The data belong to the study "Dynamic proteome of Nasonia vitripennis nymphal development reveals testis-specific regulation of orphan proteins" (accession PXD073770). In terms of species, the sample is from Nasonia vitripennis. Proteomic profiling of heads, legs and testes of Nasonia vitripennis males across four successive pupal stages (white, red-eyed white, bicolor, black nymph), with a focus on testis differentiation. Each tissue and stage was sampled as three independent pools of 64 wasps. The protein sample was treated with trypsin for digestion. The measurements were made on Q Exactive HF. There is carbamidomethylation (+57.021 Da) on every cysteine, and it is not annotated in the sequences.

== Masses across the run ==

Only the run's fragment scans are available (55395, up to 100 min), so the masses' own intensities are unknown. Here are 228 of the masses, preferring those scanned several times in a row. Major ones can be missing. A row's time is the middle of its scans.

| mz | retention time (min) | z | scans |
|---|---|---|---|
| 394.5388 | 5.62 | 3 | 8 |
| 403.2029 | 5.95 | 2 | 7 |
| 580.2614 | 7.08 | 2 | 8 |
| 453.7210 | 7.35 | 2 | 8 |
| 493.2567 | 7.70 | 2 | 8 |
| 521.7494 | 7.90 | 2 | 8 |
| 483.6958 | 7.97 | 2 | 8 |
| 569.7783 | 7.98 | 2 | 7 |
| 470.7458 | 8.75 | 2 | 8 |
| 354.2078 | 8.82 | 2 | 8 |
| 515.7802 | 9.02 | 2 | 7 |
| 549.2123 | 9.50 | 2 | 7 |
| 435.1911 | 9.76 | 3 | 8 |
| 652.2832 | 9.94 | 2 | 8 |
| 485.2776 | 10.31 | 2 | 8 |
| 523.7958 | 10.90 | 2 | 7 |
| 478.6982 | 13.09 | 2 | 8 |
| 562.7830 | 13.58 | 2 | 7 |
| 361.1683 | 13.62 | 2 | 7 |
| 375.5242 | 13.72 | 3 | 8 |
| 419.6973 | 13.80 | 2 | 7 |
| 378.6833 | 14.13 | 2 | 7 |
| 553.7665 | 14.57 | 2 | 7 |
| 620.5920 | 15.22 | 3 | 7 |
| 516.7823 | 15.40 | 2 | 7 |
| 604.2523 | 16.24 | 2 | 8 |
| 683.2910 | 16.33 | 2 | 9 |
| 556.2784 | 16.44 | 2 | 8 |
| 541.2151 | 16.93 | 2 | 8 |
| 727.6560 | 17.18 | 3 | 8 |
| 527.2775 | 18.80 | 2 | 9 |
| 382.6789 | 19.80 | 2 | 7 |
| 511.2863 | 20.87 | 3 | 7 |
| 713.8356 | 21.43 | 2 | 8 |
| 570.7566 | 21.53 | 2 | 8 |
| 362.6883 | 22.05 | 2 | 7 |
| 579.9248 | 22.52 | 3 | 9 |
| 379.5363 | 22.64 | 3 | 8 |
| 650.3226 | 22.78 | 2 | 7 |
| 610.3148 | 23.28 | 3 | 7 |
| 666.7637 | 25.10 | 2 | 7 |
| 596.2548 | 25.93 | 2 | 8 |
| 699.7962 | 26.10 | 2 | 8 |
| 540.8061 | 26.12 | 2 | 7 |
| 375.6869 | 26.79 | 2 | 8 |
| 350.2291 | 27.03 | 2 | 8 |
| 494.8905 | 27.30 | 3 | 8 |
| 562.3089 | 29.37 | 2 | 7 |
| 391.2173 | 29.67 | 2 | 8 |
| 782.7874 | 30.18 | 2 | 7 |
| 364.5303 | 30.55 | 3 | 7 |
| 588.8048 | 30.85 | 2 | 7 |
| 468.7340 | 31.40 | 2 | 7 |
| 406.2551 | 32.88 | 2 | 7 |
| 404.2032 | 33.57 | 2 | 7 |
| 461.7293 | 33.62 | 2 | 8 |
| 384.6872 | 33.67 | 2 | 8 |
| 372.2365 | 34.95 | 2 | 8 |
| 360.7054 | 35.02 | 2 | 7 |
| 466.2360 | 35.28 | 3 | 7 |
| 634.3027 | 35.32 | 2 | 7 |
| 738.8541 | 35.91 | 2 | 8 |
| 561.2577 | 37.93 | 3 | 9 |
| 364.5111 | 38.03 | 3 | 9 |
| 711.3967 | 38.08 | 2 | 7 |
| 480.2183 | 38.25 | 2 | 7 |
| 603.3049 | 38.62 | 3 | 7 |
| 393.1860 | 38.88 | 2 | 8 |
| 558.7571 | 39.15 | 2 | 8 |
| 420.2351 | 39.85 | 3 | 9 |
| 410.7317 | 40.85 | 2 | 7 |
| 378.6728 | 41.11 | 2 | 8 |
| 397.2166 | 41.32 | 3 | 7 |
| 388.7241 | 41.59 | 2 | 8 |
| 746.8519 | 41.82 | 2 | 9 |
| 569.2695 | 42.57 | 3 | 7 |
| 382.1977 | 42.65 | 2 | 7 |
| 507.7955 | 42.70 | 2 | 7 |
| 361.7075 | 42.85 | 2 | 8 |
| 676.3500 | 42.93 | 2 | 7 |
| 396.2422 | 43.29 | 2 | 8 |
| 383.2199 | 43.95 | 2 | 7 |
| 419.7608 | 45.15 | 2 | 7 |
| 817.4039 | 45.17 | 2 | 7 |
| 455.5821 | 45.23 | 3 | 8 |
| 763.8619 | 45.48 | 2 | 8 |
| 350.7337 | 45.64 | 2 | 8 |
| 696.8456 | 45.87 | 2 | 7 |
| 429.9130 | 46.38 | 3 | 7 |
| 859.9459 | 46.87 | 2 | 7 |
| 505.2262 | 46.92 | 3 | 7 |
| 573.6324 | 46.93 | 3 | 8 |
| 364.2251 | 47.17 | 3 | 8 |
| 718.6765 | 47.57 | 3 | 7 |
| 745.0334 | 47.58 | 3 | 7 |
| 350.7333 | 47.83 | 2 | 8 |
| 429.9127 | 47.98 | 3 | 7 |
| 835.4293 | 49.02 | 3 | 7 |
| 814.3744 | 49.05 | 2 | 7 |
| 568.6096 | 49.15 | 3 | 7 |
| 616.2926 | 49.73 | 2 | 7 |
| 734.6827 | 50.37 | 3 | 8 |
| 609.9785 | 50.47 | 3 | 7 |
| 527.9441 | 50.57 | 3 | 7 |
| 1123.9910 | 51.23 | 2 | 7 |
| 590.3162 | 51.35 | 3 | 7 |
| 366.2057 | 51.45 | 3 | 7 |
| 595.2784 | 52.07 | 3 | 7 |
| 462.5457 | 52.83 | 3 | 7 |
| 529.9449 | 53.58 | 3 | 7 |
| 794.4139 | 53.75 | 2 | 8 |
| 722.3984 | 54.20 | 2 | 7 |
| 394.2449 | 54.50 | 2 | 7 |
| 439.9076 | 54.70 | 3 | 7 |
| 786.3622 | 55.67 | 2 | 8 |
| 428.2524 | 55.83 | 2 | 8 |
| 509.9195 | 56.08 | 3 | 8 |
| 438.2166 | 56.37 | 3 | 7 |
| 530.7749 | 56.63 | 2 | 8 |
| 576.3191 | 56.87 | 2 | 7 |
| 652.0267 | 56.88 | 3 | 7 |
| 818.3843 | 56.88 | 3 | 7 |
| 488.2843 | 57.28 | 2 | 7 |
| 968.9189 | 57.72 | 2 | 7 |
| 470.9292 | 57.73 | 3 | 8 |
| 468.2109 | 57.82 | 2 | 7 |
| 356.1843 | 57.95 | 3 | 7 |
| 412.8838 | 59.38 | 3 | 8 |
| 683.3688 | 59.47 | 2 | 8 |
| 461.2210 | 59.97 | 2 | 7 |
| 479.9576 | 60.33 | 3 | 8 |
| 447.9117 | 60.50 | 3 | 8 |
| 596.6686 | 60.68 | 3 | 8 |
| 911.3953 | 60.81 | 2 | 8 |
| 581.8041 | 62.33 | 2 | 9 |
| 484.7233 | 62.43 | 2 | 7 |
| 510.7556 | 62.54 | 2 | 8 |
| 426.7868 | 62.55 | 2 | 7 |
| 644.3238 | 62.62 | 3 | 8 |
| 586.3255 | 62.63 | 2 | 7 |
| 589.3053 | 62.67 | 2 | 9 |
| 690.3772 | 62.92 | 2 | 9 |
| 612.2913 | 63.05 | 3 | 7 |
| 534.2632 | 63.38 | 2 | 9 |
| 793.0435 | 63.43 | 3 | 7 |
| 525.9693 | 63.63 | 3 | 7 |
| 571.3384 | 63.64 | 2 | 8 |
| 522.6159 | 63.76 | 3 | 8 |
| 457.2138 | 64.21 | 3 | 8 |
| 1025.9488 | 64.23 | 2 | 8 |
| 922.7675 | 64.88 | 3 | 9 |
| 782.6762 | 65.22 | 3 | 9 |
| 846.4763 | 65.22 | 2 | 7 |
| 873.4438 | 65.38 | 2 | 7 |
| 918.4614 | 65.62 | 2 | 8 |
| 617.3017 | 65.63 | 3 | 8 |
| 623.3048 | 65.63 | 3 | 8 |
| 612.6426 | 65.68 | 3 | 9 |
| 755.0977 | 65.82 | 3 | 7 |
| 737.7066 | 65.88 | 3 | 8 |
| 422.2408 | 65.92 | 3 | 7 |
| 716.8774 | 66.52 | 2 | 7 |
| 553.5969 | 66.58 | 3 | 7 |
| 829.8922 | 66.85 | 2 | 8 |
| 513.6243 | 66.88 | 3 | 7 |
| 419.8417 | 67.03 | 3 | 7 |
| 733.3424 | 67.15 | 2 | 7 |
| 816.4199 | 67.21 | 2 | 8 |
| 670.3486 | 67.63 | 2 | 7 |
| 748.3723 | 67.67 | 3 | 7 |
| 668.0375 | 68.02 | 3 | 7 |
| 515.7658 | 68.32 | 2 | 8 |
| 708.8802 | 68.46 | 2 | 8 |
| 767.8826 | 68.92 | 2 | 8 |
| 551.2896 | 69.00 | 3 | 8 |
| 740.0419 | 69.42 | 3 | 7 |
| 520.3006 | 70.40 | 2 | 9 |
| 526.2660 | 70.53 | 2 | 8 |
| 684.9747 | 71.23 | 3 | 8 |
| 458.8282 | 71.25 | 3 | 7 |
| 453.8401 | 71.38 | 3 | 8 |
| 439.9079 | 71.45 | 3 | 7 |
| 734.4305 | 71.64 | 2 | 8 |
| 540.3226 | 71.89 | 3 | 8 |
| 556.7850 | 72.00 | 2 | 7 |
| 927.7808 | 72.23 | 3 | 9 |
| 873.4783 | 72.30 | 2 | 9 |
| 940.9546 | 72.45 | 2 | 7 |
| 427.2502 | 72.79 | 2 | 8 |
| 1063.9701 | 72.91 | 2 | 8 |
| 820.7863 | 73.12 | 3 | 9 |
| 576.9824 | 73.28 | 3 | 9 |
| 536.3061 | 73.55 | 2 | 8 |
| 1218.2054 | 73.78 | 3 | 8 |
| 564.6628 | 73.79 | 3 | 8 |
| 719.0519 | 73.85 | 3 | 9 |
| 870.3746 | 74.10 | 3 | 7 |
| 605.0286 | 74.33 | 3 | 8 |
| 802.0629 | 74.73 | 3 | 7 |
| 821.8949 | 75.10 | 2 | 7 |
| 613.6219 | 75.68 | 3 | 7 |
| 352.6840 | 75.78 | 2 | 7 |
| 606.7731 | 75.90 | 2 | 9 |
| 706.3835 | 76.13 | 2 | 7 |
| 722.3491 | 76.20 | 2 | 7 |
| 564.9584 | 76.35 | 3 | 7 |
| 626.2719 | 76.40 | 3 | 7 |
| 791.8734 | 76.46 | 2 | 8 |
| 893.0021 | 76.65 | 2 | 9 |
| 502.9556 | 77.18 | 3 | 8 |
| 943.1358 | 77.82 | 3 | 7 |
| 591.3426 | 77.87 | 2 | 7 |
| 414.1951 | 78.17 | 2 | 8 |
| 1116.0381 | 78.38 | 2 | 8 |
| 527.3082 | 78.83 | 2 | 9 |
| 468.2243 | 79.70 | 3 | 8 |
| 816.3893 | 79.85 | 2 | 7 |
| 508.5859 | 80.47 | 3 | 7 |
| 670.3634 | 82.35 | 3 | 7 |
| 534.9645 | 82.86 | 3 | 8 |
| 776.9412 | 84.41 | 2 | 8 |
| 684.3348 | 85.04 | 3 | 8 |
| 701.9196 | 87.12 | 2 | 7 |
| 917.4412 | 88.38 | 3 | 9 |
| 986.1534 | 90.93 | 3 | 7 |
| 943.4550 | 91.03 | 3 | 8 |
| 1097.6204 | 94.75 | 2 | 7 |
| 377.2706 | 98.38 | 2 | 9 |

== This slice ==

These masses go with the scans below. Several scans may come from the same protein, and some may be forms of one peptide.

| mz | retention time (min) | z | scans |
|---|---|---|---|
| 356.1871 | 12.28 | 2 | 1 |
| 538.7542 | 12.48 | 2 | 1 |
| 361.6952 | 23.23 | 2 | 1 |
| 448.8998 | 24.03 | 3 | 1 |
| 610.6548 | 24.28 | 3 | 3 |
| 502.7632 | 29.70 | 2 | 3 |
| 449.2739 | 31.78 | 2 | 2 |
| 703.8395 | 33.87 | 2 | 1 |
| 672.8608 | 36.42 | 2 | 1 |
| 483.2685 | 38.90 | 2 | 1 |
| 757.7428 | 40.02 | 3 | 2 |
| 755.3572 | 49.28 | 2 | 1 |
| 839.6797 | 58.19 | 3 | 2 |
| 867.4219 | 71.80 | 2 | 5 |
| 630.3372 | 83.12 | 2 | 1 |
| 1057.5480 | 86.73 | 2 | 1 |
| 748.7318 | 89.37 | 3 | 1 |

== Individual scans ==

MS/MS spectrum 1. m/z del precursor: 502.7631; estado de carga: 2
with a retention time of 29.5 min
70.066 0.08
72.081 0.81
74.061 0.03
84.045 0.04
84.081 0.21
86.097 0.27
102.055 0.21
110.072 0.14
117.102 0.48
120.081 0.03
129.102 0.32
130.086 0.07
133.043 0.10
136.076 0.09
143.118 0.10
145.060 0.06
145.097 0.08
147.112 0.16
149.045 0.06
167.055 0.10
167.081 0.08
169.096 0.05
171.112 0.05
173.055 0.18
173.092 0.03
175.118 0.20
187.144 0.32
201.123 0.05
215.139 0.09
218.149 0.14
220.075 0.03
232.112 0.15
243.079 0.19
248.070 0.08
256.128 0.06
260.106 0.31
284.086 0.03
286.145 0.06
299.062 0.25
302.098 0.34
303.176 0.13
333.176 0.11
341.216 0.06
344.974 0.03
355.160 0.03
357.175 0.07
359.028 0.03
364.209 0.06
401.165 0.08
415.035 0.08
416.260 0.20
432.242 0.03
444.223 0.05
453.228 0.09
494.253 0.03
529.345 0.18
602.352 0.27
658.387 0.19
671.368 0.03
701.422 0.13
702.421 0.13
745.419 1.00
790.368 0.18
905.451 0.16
Sequence: VCSELIQR, probability 99%
Fragment matches:
72.08 imm(V)
84.05 imm(E-18)
86.10 imm(L/I)
102.06 imm(E)
133.04 imm(C(cam))
175.12 y1
220.08 int CS-28
232.11 a2
248.07 int CS
260.11 b2
303.18 y2
364.21 y6-18^2+
416.26 y3
444.22 y7-18^2+
453.23 y7^2+
494.25 p-17^2+
529.35 y4
658.39 y5
745.42 y6
905.45 y7

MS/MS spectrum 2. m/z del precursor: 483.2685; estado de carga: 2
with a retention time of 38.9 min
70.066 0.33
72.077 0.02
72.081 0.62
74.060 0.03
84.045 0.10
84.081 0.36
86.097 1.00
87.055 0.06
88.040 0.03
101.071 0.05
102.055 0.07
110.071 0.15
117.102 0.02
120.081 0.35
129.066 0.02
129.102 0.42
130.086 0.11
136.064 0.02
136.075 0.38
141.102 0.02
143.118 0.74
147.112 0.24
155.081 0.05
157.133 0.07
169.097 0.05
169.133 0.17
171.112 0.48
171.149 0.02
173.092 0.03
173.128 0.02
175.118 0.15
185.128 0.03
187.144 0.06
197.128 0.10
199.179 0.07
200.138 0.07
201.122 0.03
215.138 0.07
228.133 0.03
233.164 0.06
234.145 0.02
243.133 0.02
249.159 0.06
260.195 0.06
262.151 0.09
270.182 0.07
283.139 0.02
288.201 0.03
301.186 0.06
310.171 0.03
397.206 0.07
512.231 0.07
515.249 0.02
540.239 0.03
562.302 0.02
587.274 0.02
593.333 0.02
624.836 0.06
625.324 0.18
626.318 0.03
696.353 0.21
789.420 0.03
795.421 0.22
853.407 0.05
Sequence: AVVAIDSYK, probability 99%
Fragment matches:
72.08 imm(V)
84.08 imm(K-17)
86.10 imm(L/I)
88.04 imm(D)
129.10 y1-18
130.09 y1-17
136.08 imm(Y)
143.12 a2
147.11 y1
157.13 int AI-28
171.11 b2
185.13 int AI
270.18 b3
310.17 y2
397.21 y3
512.23 y4
625.32 y5
696.35 y6
795.42 y7

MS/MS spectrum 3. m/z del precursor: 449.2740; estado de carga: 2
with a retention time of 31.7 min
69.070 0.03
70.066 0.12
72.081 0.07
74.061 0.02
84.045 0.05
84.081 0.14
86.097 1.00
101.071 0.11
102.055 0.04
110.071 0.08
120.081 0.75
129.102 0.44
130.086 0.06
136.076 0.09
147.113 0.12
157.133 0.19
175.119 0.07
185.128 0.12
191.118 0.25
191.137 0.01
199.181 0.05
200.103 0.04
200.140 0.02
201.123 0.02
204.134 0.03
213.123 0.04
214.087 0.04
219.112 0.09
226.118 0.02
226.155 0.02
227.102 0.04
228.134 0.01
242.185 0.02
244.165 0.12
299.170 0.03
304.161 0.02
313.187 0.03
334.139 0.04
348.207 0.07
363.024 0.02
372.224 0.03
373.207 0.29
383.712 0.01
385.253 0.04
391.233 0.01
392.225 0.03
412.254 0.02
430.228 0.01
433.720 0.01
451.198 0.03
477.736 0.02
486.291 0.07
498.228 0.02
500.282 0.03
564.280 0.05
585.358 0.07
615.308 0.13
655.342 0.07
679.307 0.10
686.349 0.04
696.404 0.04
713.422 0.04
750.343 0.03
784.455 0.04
Sequence: IAQVLPEK, probability 99%
Fragment matches:
70.07 imm(P)
72.08 imm(V)
84.05 imm(E-18)
84.08 imm(K-17)
86.10 imm(L/I)
101.07 imm(Q)
102.06 imm(E)
129.10 y1-18
130.09 y1-17
147.11 y1
157.13 a2
185.13 b2
200.10 int AQ
200.14 int QV-28
227.10 int PE
228.13 int QV
299.17 int AQV
313.19 b3
348.21 y6-18^2+
373.21 y3
412.25 b4
486.29 y4
585.36 y5
713.42 y6
784.46 y7
Apparently also in the isolation window: FADLM[Oxidation]ER (2+), giving y1 175.12, b2 219.11, y2 304.16, b3 334.14, y3 451.20, y4 564.28, y5 679.31, y6 750.34

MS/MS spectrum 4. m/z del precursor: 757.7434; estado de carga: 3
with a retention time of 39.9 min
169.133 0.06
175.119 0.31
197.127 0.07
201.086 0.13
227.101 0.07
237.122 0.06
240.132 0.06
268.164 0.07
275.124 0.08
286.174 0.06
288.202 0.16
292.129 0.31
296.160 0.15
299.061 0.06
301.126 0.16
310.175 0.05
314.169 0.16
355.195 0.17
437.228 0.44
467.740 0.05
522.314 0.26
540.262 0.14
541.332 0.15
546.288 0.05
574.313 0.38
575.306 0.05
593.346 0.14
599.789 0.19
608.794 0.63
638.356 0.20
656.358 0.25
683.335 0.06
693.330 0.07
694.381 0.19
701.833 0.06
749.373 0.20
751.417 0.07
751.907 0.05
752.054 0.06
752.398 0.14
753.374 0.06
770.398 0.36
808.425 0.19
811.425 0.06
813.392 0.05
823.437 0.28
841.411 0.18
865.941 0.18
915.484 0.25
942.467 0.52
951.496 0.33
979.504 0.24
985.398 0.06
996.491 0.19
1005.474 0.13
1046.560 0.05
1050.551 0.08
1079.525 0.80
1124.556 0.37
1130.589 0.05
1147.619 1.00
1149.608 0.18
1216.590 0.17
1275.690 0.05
Sequence: [Acetyl]-ASLKVDNPEKPVQETAPIHR, probability 99%
Fragment matches:
169.13 int PV-28
175.12 y1
197.13 int PV
201.09 b2
227.10 int PE
286.17 a3
296.16 b3-18
314.17 b3
355.20 int PEK
467.74 y8-17^2+
522.31 y4
541.33 b5
574.31 y10^2+
593.35 y5
638.36 y11^2+
656.36 b6
751.42 y13^2+
752.05 p-17^3+
752.40 b7-18
753.37 b7-17
770.40 b7
808.43 y14^2+
823.44 y7
865.94 y15^2+
915.48 y16^2+
951.50 y8
996.49 b9
1050.55 y9
1130.59 y10-17
1147.62 y10

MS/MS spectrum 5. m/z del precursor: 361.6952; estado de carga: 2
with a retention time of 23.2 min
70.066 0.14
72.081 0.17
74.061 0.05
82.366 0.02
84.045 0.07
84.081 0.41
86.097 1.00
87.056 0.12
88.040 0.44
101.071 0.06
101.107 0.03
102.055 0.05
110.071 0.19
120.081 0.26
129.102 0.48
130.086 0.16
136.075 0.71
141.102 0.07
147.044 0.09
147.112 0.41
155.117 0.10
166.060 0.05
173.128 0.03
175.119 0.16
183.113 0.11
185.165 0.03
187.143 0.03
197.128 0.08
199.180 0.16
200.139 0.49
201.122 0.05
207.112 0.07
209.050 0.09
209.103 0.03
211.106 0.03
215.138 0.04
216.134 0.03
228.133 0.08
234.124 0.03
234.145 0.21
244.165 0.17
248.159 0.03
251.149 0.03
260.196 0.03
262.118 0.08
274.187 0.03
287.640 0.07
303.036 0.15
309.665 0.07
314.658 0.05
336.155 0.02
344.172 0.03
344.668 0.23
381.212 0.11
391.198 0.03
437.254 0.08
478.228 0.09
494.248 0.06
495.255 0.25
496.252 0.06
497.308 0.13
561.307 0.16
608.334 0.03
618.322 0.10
Sequence: unknown

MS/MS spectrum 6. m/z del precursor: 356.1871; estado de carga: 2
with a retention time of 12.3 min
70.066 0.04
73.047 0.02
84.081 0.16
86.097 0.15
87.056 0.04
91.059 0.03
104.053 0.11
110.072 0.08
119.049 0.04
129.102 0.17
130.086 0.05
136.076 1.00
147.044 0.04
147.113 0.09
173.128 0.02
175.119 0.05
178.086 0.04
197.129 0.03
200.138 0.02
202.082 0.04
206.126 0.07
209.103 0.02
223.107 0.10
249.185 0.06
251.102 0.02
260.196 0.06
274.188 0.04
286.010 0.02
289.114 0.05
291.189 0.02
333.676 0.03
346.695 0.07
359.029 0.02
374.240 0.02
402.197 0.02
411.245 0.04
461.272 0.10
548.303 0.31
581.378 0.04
Sequence: unknown

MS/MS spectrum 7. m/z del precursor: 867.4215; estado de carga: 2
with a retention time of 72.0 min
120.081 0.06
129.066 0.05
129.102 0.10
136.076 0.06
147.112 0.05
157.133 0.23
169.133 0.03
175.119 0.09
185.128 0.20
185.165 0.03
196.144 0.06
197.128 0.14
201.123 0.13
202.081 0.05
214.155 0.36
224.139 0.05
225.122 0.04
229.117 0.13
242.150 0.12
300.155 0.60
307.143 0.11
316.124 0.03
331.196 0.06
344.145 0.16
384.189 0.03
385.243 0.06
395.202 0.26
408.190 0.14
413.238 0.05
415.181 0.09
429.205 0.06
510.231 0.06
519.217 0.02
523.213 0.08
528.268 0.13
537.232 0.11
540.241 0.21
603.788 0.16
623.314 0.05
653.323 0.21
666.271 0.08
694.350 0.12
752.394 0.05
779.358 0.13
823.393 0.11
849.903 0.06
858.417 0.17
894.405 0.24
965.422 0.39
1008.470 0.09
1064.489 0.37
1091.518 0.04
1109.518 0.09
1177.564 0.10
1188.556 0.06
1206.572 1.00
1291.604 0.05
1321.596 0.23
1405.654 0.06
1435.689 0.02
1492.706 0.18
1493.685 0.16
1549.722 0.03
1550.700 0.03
Sequence: QISNNLVADLEETCK, probability 99%
Fragment matches:
129.10 y1-18
147.11 y1
214.16 a2
224.14 b2-18
225.12 b2-17
242.15 b2
307.14 y2
316.12 int SNN
408.19 y3
429.21 int ISNN
519.22 y4-18
537.23 y4
540.24 b5-17
653.32 b6-17
666.27 y5
752.39 b7-17
779.36 y6
858.42 p-18^2+
965.42 y8
1064.49 y9
1177.56 y10
1291.60 y11
1405.65 y12
1492.71 y13
Apparently also in the isolation window: ALDLDPTNAEALDGYR (2+), giving y1 175.12, b2 185.13, b3 300.16, y3 395.20, b4 413.24, y4 510.23, b5 528.27, y5 623.31, y6 694.35, y7 823.39, y9 1008.47, y10 1109.52, y11 1206.57, y12 1321.60

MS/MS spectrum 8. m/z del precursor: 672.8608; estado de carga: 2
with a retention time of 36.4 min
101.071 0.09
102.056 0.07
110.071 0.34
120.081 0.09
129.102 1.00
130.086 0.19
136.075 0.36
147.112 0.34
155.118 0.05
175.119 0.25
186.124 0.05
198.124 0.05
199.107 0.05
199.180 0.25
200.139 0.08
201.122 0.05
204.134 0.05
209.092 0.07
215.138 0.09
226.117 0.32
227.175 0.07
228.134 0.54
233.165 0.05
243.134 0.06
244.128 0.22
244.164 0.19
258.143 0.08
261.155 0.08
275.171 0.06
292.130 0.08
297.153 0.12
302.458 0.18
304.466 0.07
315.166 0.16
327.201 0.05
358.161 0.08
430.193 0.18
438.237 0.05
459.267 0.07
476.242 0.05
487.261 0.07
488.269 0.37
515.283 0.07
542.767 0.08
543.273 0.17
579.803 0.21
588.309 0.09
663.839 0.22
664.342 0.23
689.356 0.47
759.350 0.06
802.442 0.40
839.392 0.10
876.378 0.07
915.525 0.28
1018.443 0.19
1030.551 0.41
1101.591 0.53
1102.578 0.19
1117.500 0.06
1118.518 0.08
Sequence: DKADLITENAVR, probability 99%
Fragment matches:
102.06 imm(E)
175.12 y1
226.12 b2-18
244.13 b2
297.15 b3-18
315.17 b3
430.19 b4
459.27 y4
515.28 a5
543.27 b5
588.31 y5
664.34 p-17^2+
689.36 y6
802.44 y7
915.53 y8
1030.55 y9
1101.59 y10

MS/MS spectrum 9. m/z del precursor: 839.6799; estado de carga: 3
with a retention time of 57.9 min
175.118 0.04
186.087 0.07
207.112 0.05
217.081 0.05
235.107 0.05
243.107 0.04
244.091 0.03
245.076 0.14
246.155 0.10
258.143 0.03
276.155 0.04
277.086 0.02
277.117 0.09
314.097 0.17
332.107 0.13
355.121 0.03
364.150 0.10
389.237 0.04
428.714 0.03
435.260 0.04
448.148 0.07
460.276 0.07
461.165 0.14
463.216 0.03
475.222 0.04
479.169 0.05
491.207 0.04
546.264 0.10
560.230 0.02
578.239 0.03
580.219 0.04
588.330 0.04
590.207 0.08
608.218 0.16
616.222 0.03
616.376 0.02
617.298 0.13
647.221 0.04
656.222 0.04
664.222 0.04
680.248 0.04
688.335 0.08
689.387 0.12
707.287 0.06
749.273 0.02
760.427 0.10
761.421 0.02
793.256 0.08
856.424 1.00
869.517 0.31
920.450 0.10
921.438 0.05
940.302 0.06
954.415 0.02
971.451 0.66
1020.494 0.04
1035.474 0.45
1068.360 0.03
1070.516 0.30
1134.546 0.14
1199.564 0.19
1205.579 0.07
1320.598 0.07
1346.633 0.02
Sequence: no peptide assigned
Several fragments fit a peptide of similar m/z: NADM[Oxidation]SEEM[Oxidation]QQDAVDCATQALEK (3+), giving b2 186.09, y2 276.16, y3 389.24, b4 448.15, y4 460.28, b6 664.22, y6 689.39, y8 920.45, b8 940.30, y9 1035.47, b9 1068.36, y10 1134.55, y11 1205.58

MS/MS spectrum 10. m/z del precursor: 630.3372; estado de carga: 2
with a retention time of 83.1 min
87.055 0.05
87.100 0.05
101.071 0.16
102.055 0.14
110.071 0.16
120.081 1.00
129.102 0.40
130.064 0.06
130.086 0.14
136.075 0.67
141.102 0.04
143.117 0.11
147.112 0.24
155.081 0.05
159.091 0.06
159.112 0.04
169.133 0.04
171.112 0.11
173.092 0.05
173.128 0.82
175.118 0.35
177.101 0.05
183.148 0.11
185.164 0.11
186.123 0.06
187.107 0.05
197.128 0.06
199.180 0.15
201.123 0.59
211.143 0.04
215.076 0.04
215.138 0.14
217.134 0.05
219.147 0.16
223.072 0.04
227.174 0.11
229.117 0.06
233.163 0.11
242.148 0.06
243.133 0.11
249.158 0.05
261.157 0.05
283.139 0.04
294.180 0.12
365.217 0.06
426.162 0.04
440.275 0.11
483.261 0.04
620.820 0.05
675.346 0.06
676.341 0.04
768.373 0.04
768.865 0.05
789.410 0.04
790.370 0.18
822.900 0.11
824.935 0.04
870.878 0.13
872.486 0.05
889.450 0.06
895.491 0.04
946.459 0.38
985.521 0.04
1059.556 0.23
Sequence: SLLGVDYFAFK, probability 99%
Fragment matches:
120.08 imm(F)
129.10 y1-18
130.09 y1-17
136.08 imm(Y)
143.12 int LG-28
147.11 y1
171.11 int LG
173.13 a2
199.18 int LL-28
201.12 b2
227.17 int LL
294.18 y2
365.22 y3
426.16 int DYF
675.35 y5
790.37 y6
889.45 y7
946.46 y8
1059.56 y9

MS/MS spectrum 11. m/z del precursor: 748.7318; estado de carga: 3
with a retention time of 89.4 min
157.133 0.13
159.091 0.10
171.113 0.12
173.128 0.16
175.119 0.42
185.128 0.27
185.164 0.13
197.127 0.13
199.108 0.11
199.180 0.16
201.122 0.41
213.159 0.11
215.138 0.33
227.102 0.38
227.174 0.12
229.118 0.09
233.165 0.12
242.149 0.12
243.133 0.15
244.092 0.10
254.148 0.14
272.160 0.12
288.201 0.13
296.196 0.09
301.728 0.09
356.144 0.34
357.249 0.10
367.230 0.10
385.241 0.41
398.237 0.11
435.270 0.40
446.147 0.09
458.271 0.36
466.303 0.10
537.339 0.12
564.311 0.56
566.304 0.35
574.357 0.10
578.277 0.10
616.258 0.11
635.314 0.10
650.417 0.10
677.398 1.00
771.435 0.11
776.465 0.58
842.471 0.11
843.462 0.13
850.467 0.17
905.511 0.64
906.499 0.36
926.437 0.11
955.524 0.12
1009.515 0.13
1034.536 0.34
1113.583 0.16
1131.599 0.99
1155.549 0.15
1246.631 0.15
Sequence: IASLLGLDSQDPEEVIEFLR, probability 99%
Fragment matches:
157.13 a2
171.11 int LG
173.13 int SL-28
175.12 y1
185.13 b2
185.16 int VI-28
199.11 int PE-28
199.18 int LL-28
201.12 int SL
213.16 int VI
215.14 int IE-28
227.10 int PE
227.17 int LL
229.12 int LD
243.13 int IE
244.09 int QD
254.15 b3-18
272.16 b3
288.20 y2
356.14 int PEE
357.25 a4
367.23 b4-18
385.24 b4
435.27 y3
446.15 int DSQD
537.34 b6-18
564.31 y4
566.30 y9^2+
650.42 b7-18
677.40 y5
776.47 y6
905.51 y7
1034.54 y8
1113.58 b11
1131.60 y9
1246.63 y10

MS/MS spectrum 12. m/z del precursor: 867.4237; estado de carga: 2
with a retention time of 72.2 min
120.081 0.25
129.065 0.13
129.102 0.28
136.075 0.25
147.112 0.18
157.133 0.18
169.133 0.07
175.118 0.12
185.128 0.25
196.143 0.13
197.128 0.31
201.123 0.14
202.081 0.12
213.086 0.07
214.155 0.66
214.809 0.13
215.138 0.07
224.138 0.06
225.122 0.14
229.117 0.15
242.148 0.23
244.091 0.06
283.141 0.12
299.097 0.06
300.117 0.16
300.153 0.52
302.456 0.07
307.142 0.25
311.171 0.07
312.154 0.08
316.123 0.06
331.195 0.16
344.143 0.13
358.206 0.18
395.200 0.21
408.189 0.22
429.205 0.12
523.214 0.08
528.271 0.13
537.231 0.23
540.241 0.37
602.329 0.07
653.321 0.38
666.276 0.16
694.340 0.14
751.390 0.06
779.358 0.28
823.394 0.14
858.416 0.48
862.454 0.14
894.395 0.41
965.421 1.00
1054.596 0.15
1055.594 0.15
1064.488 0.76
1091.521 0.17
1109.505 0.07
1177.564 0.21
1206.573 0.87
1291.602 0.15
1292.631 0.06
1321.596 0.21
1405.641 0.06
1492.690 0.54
Same precursor as scan 7 and at about the same time. Recurring here: scan 7's y5, y6, y8, y9, y10, y11, y12 and y13.
Sequence: QISNNLVADLEETCK, probability 99%
Fragment matches:
129.10 y1-18
147.11 y1
201.12 int IS
202.08 int SN
214.16 a2
224.14 b2-18
225.12 b2-17
229.12 int DL
242.15 b2
307.14 y2
311.17 b3-18
312.15 b3-17
316.12 int SNN
408.19 y3
429.21 int ISNN
537.23 y4
540.24 b5-17
653.32 b6-17
666.28 y5
779.36 y6
858.42 p-18^2+
965.42 y8
1064.49 y9
1177.56 y10
1291.60 y11
1405.64 y12
1492.69 y13
Apparently also in the isolation window: ALDLDPTNAEALDGYR (2+), giving y1 175.12, b2 185.13, b3 300.15, y3 395.20, y7 823.39, y11 1206.57, y12 1321.60

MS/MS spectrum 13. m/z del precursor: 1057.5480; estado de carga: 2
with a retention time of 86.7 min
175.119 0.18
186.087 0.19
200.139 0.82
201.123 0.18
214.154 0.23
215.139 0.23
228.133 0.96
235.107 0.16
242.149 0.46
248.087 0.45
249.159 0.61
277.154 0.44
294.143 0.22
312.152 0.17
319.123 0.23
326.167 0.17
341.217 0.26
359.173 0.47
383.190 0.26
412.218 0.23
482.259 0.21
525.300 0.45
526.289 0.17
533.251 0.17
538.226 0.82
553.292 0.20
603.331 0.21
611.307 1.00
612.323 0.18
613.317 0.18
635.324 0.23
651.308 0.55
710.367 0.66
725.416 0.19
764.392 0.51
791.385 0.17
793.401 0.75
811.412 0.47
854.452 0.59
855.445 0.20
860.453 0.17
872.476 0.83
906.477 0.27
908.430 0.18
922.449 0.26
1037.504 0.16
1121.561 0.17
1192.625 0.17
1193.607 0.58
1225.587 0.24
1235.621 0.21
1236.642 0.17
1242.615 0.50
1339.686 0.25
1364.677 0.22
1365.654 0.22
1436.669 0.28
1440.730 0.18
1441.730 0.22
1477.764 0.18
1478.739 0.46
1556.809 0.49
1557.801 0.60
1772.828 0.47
Sequence: QITSISLEPGVEVEVTIAND, probability 90%
Fragment matches:
214.15 a2
242.15 b2
248.09 y2
319.12 y3
326.17 b3-17
383.19 int EPGV
412.22 b4-18
482.26 int PGVEV
525.30 b5-18
526.29 b5-17
533.25 y5
613.32 b6-17
725.42 b7-18
854.45 b8-18
855.45 b8-17
872.48 b8
1225.59 y12-17
1236.64 b12-18
1242.62 y12

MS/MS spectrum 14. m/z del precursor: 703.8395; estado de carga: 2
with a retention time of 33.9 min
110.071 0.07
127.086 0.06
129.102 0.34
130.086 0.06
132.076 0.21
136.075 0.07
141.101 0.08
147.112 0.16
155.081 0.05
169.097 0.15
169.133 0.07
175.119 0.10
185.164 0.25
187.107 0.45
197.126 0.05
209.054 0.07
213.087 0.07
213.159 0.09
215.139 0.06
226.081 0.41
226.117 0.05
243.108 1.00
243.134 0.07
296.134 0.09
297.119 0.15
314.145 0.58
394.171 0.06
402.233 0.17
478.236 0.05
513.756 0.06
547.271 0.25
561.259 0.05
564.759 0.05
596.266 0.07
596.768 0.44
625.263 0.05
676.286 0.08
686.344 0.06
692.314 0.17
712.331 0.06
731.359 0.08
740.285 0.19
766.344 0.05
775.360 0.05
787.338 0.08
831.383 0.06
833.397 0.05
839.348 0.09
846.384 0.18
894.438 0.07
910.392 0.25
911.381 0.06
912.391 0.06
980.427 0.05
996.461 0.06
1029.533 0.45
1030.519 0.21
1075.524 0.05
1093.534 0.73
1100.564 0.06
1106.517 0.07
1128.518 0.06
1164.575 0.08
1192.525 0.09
Sequence: NQAPGGGIM[Oxidation]YPGTK, probability 90%
Fragment matches:
127.09 int PG-28
129.10 y1-18
130.09 y1-17
136.08 imm(Y)
141.10 int AP-28
147.11 y1
155.08 int PG
169.10 int AP
226.08 b2-17
226.12 int APG
243.11 b2
296.13 b3-18
297.12 b3-17
314.15 b3
394.17 b4-17
402.23 y4
547.27 y11^2+
712.33 y6
1029.53 y11-64
1075.52 y11-18
1093.53 y11
1100.56 y12-64
1164.58 y12
Apparently also in the isolation window: DVPATNCKDPVAVDDM[Oxidation]TSR (3+), giving y1 175.12, y5 625.26, y6 740.29, y7 839.35, y8 910.39, y10 1106.52

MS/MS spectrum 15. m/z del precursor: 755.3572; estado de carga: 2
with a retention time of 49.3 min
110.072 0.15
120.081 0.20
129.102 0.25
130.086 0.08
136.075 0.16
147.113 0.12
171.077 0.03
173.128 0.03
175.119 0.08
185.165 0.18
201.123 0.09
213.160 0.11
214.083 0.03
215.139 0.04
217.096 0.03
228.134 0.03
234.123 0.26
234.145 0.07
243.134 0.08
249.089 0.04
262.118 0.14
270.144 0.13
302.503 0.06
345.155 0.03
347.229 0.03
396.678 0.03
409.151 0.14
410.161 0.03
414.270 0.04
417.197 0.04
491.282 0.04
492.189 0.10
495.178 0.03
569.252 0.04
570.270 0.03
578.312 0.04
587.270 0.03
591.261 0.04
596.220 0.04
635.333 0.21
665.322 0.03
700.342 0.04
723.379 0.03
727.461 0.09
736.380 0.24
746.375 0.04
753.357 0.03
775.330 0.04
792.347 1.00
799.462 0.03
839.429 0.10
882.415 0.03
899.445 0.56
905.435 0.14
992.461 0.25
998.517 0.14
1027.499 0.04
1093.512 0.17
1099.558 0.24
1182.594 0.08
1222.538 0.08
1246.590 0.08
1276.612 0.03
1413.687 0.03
Sequence: SSLETSLPVTCCR, probability 99%
Fragment matches:
175.12 y1
270.14 b3-18
396.68 y6^2+
417.20 b4
495.18 y3
587.27 b6-18
596.22 y4
700.34 b7-18
775.33 y6-17
792.35 y6
905.44 y7
992.46 y8
1093.51 y9
1222.54 y10

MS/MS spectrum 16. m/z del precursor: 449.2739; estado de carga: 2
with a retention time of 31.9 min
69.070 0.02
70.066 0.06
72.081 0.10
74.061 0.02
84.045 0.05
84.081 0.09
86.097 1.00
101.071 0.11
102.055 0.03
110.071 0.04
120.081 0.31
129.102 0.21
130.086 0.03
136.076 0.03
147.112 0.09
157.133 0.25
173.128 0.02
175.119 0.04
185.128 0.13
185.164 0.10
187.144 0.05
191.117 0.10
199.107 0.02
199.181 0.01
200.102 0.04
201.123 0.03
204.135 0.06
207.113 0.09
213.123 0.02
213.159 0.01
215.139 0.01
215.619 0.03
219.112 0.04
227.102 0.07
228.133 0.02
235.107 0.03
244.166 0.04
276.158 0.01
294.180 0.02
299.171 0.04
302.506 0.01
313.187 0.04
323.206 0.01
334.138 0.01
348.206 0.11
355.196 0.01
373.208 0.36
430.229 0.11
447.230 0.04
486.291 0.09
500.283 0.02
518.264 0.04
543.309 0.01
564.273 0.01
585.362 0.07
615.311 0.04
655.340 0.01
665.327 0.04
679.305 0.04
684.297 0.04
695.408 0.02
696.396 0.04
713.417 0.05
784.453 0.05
The same precursor as scan 3 and at about the same time. The peaks in common include scan 3's b2, b3, y1, y3, y4, y5, y6 and y7.
Sequence: IAQVLPEK, probability 99%
Fragment matches:
70.07 imm(P)
72.08 imm(V)
84.05 imm(E-18)
84.08 imm(K-17)
86.10 imm(L/I)
101.07 imm(Q)
102.06 imm(E)
129.10 y1-18
130.09 y1-17
147.11 y1
157.13 a2
185.13 b2
185.16 int VL-28
199.11 int PE-28
200.10 int AQ
213.16 int VL
227.10 int PE
228.13 int QV
276.16 y2
299.17 int AQV
313.19 b3
348.21 y6-18^2+
355.20 y3-18
373.21 y3
486.29 y4
585.36 y5
695.41 y6-18
696.40 y6-17
713.42 y6
784.45 y7

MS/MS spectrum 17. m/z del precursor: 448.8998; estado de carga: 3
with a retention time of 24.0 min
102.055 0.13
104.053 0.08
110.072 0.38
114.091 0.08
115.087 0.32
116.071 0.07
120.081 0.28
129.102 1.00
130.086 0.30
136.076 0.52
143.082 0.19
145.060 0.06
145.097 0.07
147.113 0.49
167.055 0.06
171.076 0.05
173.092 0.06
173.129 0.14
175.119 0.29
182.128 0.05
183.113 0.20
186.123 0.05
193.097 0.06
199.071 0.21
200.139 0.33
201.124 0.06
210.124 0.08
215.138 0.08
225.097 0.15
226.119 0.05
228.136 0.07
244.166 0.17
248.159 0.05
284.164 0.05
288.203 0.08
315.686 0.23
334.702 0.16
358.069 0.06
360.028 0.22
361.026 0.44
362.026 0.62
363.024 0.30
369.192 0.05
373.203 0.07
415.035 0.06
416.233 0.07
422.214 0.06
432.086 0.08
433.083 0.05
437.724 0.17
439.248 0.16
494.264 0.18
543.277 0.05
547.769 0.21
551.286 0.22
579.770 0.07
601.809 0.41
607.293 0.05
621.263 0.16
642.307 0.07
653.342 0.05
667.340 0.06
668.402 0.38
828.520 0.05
Sequence: AATNIEDGELRR, probability 99%
Fragment matches:
102.06 imm(E)
115.09 a2
143.08 b2
175.12 y1
226.12 b3-18
315.69 y5^2+
373.20 y6^2+
437.72 y7^2+
494.26 y8^2+
551.29 y9^2+
601.81 y10^2+

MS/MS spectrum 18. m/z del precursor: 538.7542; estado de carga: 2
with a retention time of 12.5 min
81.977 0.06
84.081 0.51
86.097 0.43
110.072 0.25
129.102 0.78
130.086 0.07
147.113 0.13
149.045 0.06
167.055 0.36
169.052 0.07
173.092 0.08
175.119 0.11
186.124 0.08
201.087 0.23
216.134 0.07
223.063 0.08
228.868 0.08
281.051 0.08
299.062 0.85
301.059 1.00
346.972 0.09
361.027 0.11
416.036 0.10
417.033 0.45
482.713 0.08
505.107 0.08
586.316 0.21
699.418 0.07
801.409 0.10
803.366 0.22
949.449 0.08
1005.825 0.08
Sequence: unknown

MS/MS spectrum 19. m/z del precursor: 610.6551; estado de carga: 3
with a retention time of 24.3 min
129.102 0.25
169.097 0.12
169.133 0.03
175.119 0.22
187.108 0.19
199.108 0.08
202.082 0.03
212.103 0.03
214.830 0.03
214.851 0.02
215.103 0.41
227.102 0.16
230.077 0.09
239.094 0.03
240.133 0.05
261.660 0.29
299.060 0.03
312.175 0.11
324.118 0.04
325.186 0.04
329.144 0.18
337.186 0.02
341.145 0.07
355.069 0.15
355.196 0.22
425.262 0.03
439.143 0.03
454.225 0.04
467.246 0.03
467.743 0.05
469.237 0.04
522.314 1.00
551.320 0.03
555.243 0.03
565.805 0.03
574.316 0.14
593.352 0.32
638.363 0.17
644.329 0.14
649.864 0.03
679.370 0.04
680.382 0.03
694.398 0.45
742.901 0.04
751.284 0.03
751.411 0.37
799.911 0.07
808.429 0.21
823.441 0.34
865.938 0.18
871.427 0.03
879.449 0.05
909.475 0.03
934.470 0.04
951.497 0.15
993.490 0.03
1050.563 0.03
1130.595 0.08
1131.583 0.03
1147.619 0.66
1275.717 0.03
Compared with scan 4, this peptide measures about 441.26 Da lighter. Recurring here: that scan's y8, y9, y10, y10^2+, y11^2+, y13^2+, y14^2+ and y15^2+.
Sequence: VDNPEKPVQETAPIHR, probability 99%
Fragment matches:
169.10 int AP
175.12 y1
187.11 a2
199.11 int PE-28
202.08 int DN-28
212.10 int NP
215.10 b2
227.10 int PE
230.08 int DN
261.66 y4^2+
312.18 y2
325.19 int PVQ
329.14 b3
337.19 int PEK-18
341.15 int NPE
355.20 int PEK
425.26 y3
454.23 int PVQE
467.25 y8-18^2+
467.74 y8-17^2+
469.24 int NPEK
522.31 y4
551.32 int PEKPV
555.24 b5
565.81 y10-17^2+
574.32 y10^2+
593.35 y5
638.36 y11^2+
694.40 y6
742.90 y13-17^2+
751.41 y13^2+
799.91 y14-17^2+
808.43 y14^2+
823.44 y7
865.94 y15^2+
879.45 b8
934.47 y8-17
951.50 y8
1050.56 y9
1130.60 y10-17
1147.62 y10
1275.72 y11

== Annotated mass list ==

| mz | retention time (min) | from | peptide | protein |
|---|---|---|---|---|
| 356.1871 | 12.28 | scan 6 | unlabelled | - |
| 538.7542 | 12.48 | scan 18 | unlabelled | - |
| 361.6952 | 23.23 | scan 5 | unlabelled | - |
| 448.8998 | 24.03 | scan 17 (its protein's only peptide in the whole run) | AATNIEDGELRR | Cullin-4A (A0A7M7LJA9) (rests on one peptide) |
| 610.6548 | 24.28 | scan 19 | VDNPEKPVQETAPIHR | Small ribosomal subunit protein uS10 (A0A7M7GI88) |
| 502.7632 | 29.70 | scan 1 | VCSELIQR | Small ribosomal subunit protein uS10 (A0A7M7GI88) |
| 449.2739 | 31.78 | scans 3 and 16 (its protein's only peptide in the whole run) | IAQVLPEK | Mitochondrial pyruvate carrier (A0A7M7G8B4) (rests on one peptide) |
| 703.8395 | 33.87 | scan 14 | NQAPGGGIM[Oxidation]YPGTK | Phospholipase A2 (A0A7M7H883) |
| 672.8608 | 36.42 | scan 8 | DKADLITENAVR | Anaphase-promoting complex subunit 4-like WD40 domain-containing protein (A0A7M7H8Y0) |
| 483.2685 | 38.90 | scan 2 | AVVAIDSYK | Anaphase-promoting complex subunit 4-like WD40 domain-containing protein (A0A7M7H8Y0) |
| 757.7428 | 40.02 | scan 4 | [Acetyl]-ASLKVDNPEKPVQETAPIHR | Small ribosomal subunit protein uS10 (A0A7M7GI88) |
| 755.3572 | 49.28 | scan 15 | SSLETSLPVTCCR | Anaphase-promoting complex subunit 4-like WD40 domain-containing protein (A0A7M7H8Y0) |
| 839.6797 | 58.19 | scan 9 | unlabelled | - |
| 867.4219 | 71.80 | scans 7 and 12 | QISNNLVADLEETCK | Phospholipase A2 (A0A7M7H883) |
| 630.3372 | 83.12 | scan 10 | SLLGVDYFAFK | Carboxylic ester hydrolase (A0A7M7G8W8) |
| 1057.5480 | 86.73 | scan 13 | QITSISLEPGVEVEVTIAND | Small ribosomal subunit protein uS10 (A0A7M7GI88) |
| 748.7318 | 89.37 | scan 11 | IASLLGLDSQDPEEVIEFLR | Carboxylic ester hydrolase (A0A7M7G8W8) |

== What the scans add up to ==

- Scans 1, 4, 13 and 19: 4 peptides of Small ribosomal subunit protein uS10 (A0A7M7GI88). These scans cover residues 2-21, 37-44 and 102-121 of its 121 residues.
- Scans 2, 8 and 15: 3 peptides of Anaphase-promoting complex subunit 4-like WD40 domain-containing protein (A0A7M7H8Y0). These scans cover residues 129-141, 218-229 and 372-380 of its 398 residues.
- Scans 7, 12 and 14: 2 peptides of Phospholipase A2 (A0A7M7H883). These scans cover residues 67-81 and 89-102 of its 259 residues.
- Scans 10 and 11: 2 peptides of Carboxylic ester hydrolase (100124276, A0A7M7G8W8). These scans cover residues 21-31 and 238-257 of its 542 residues.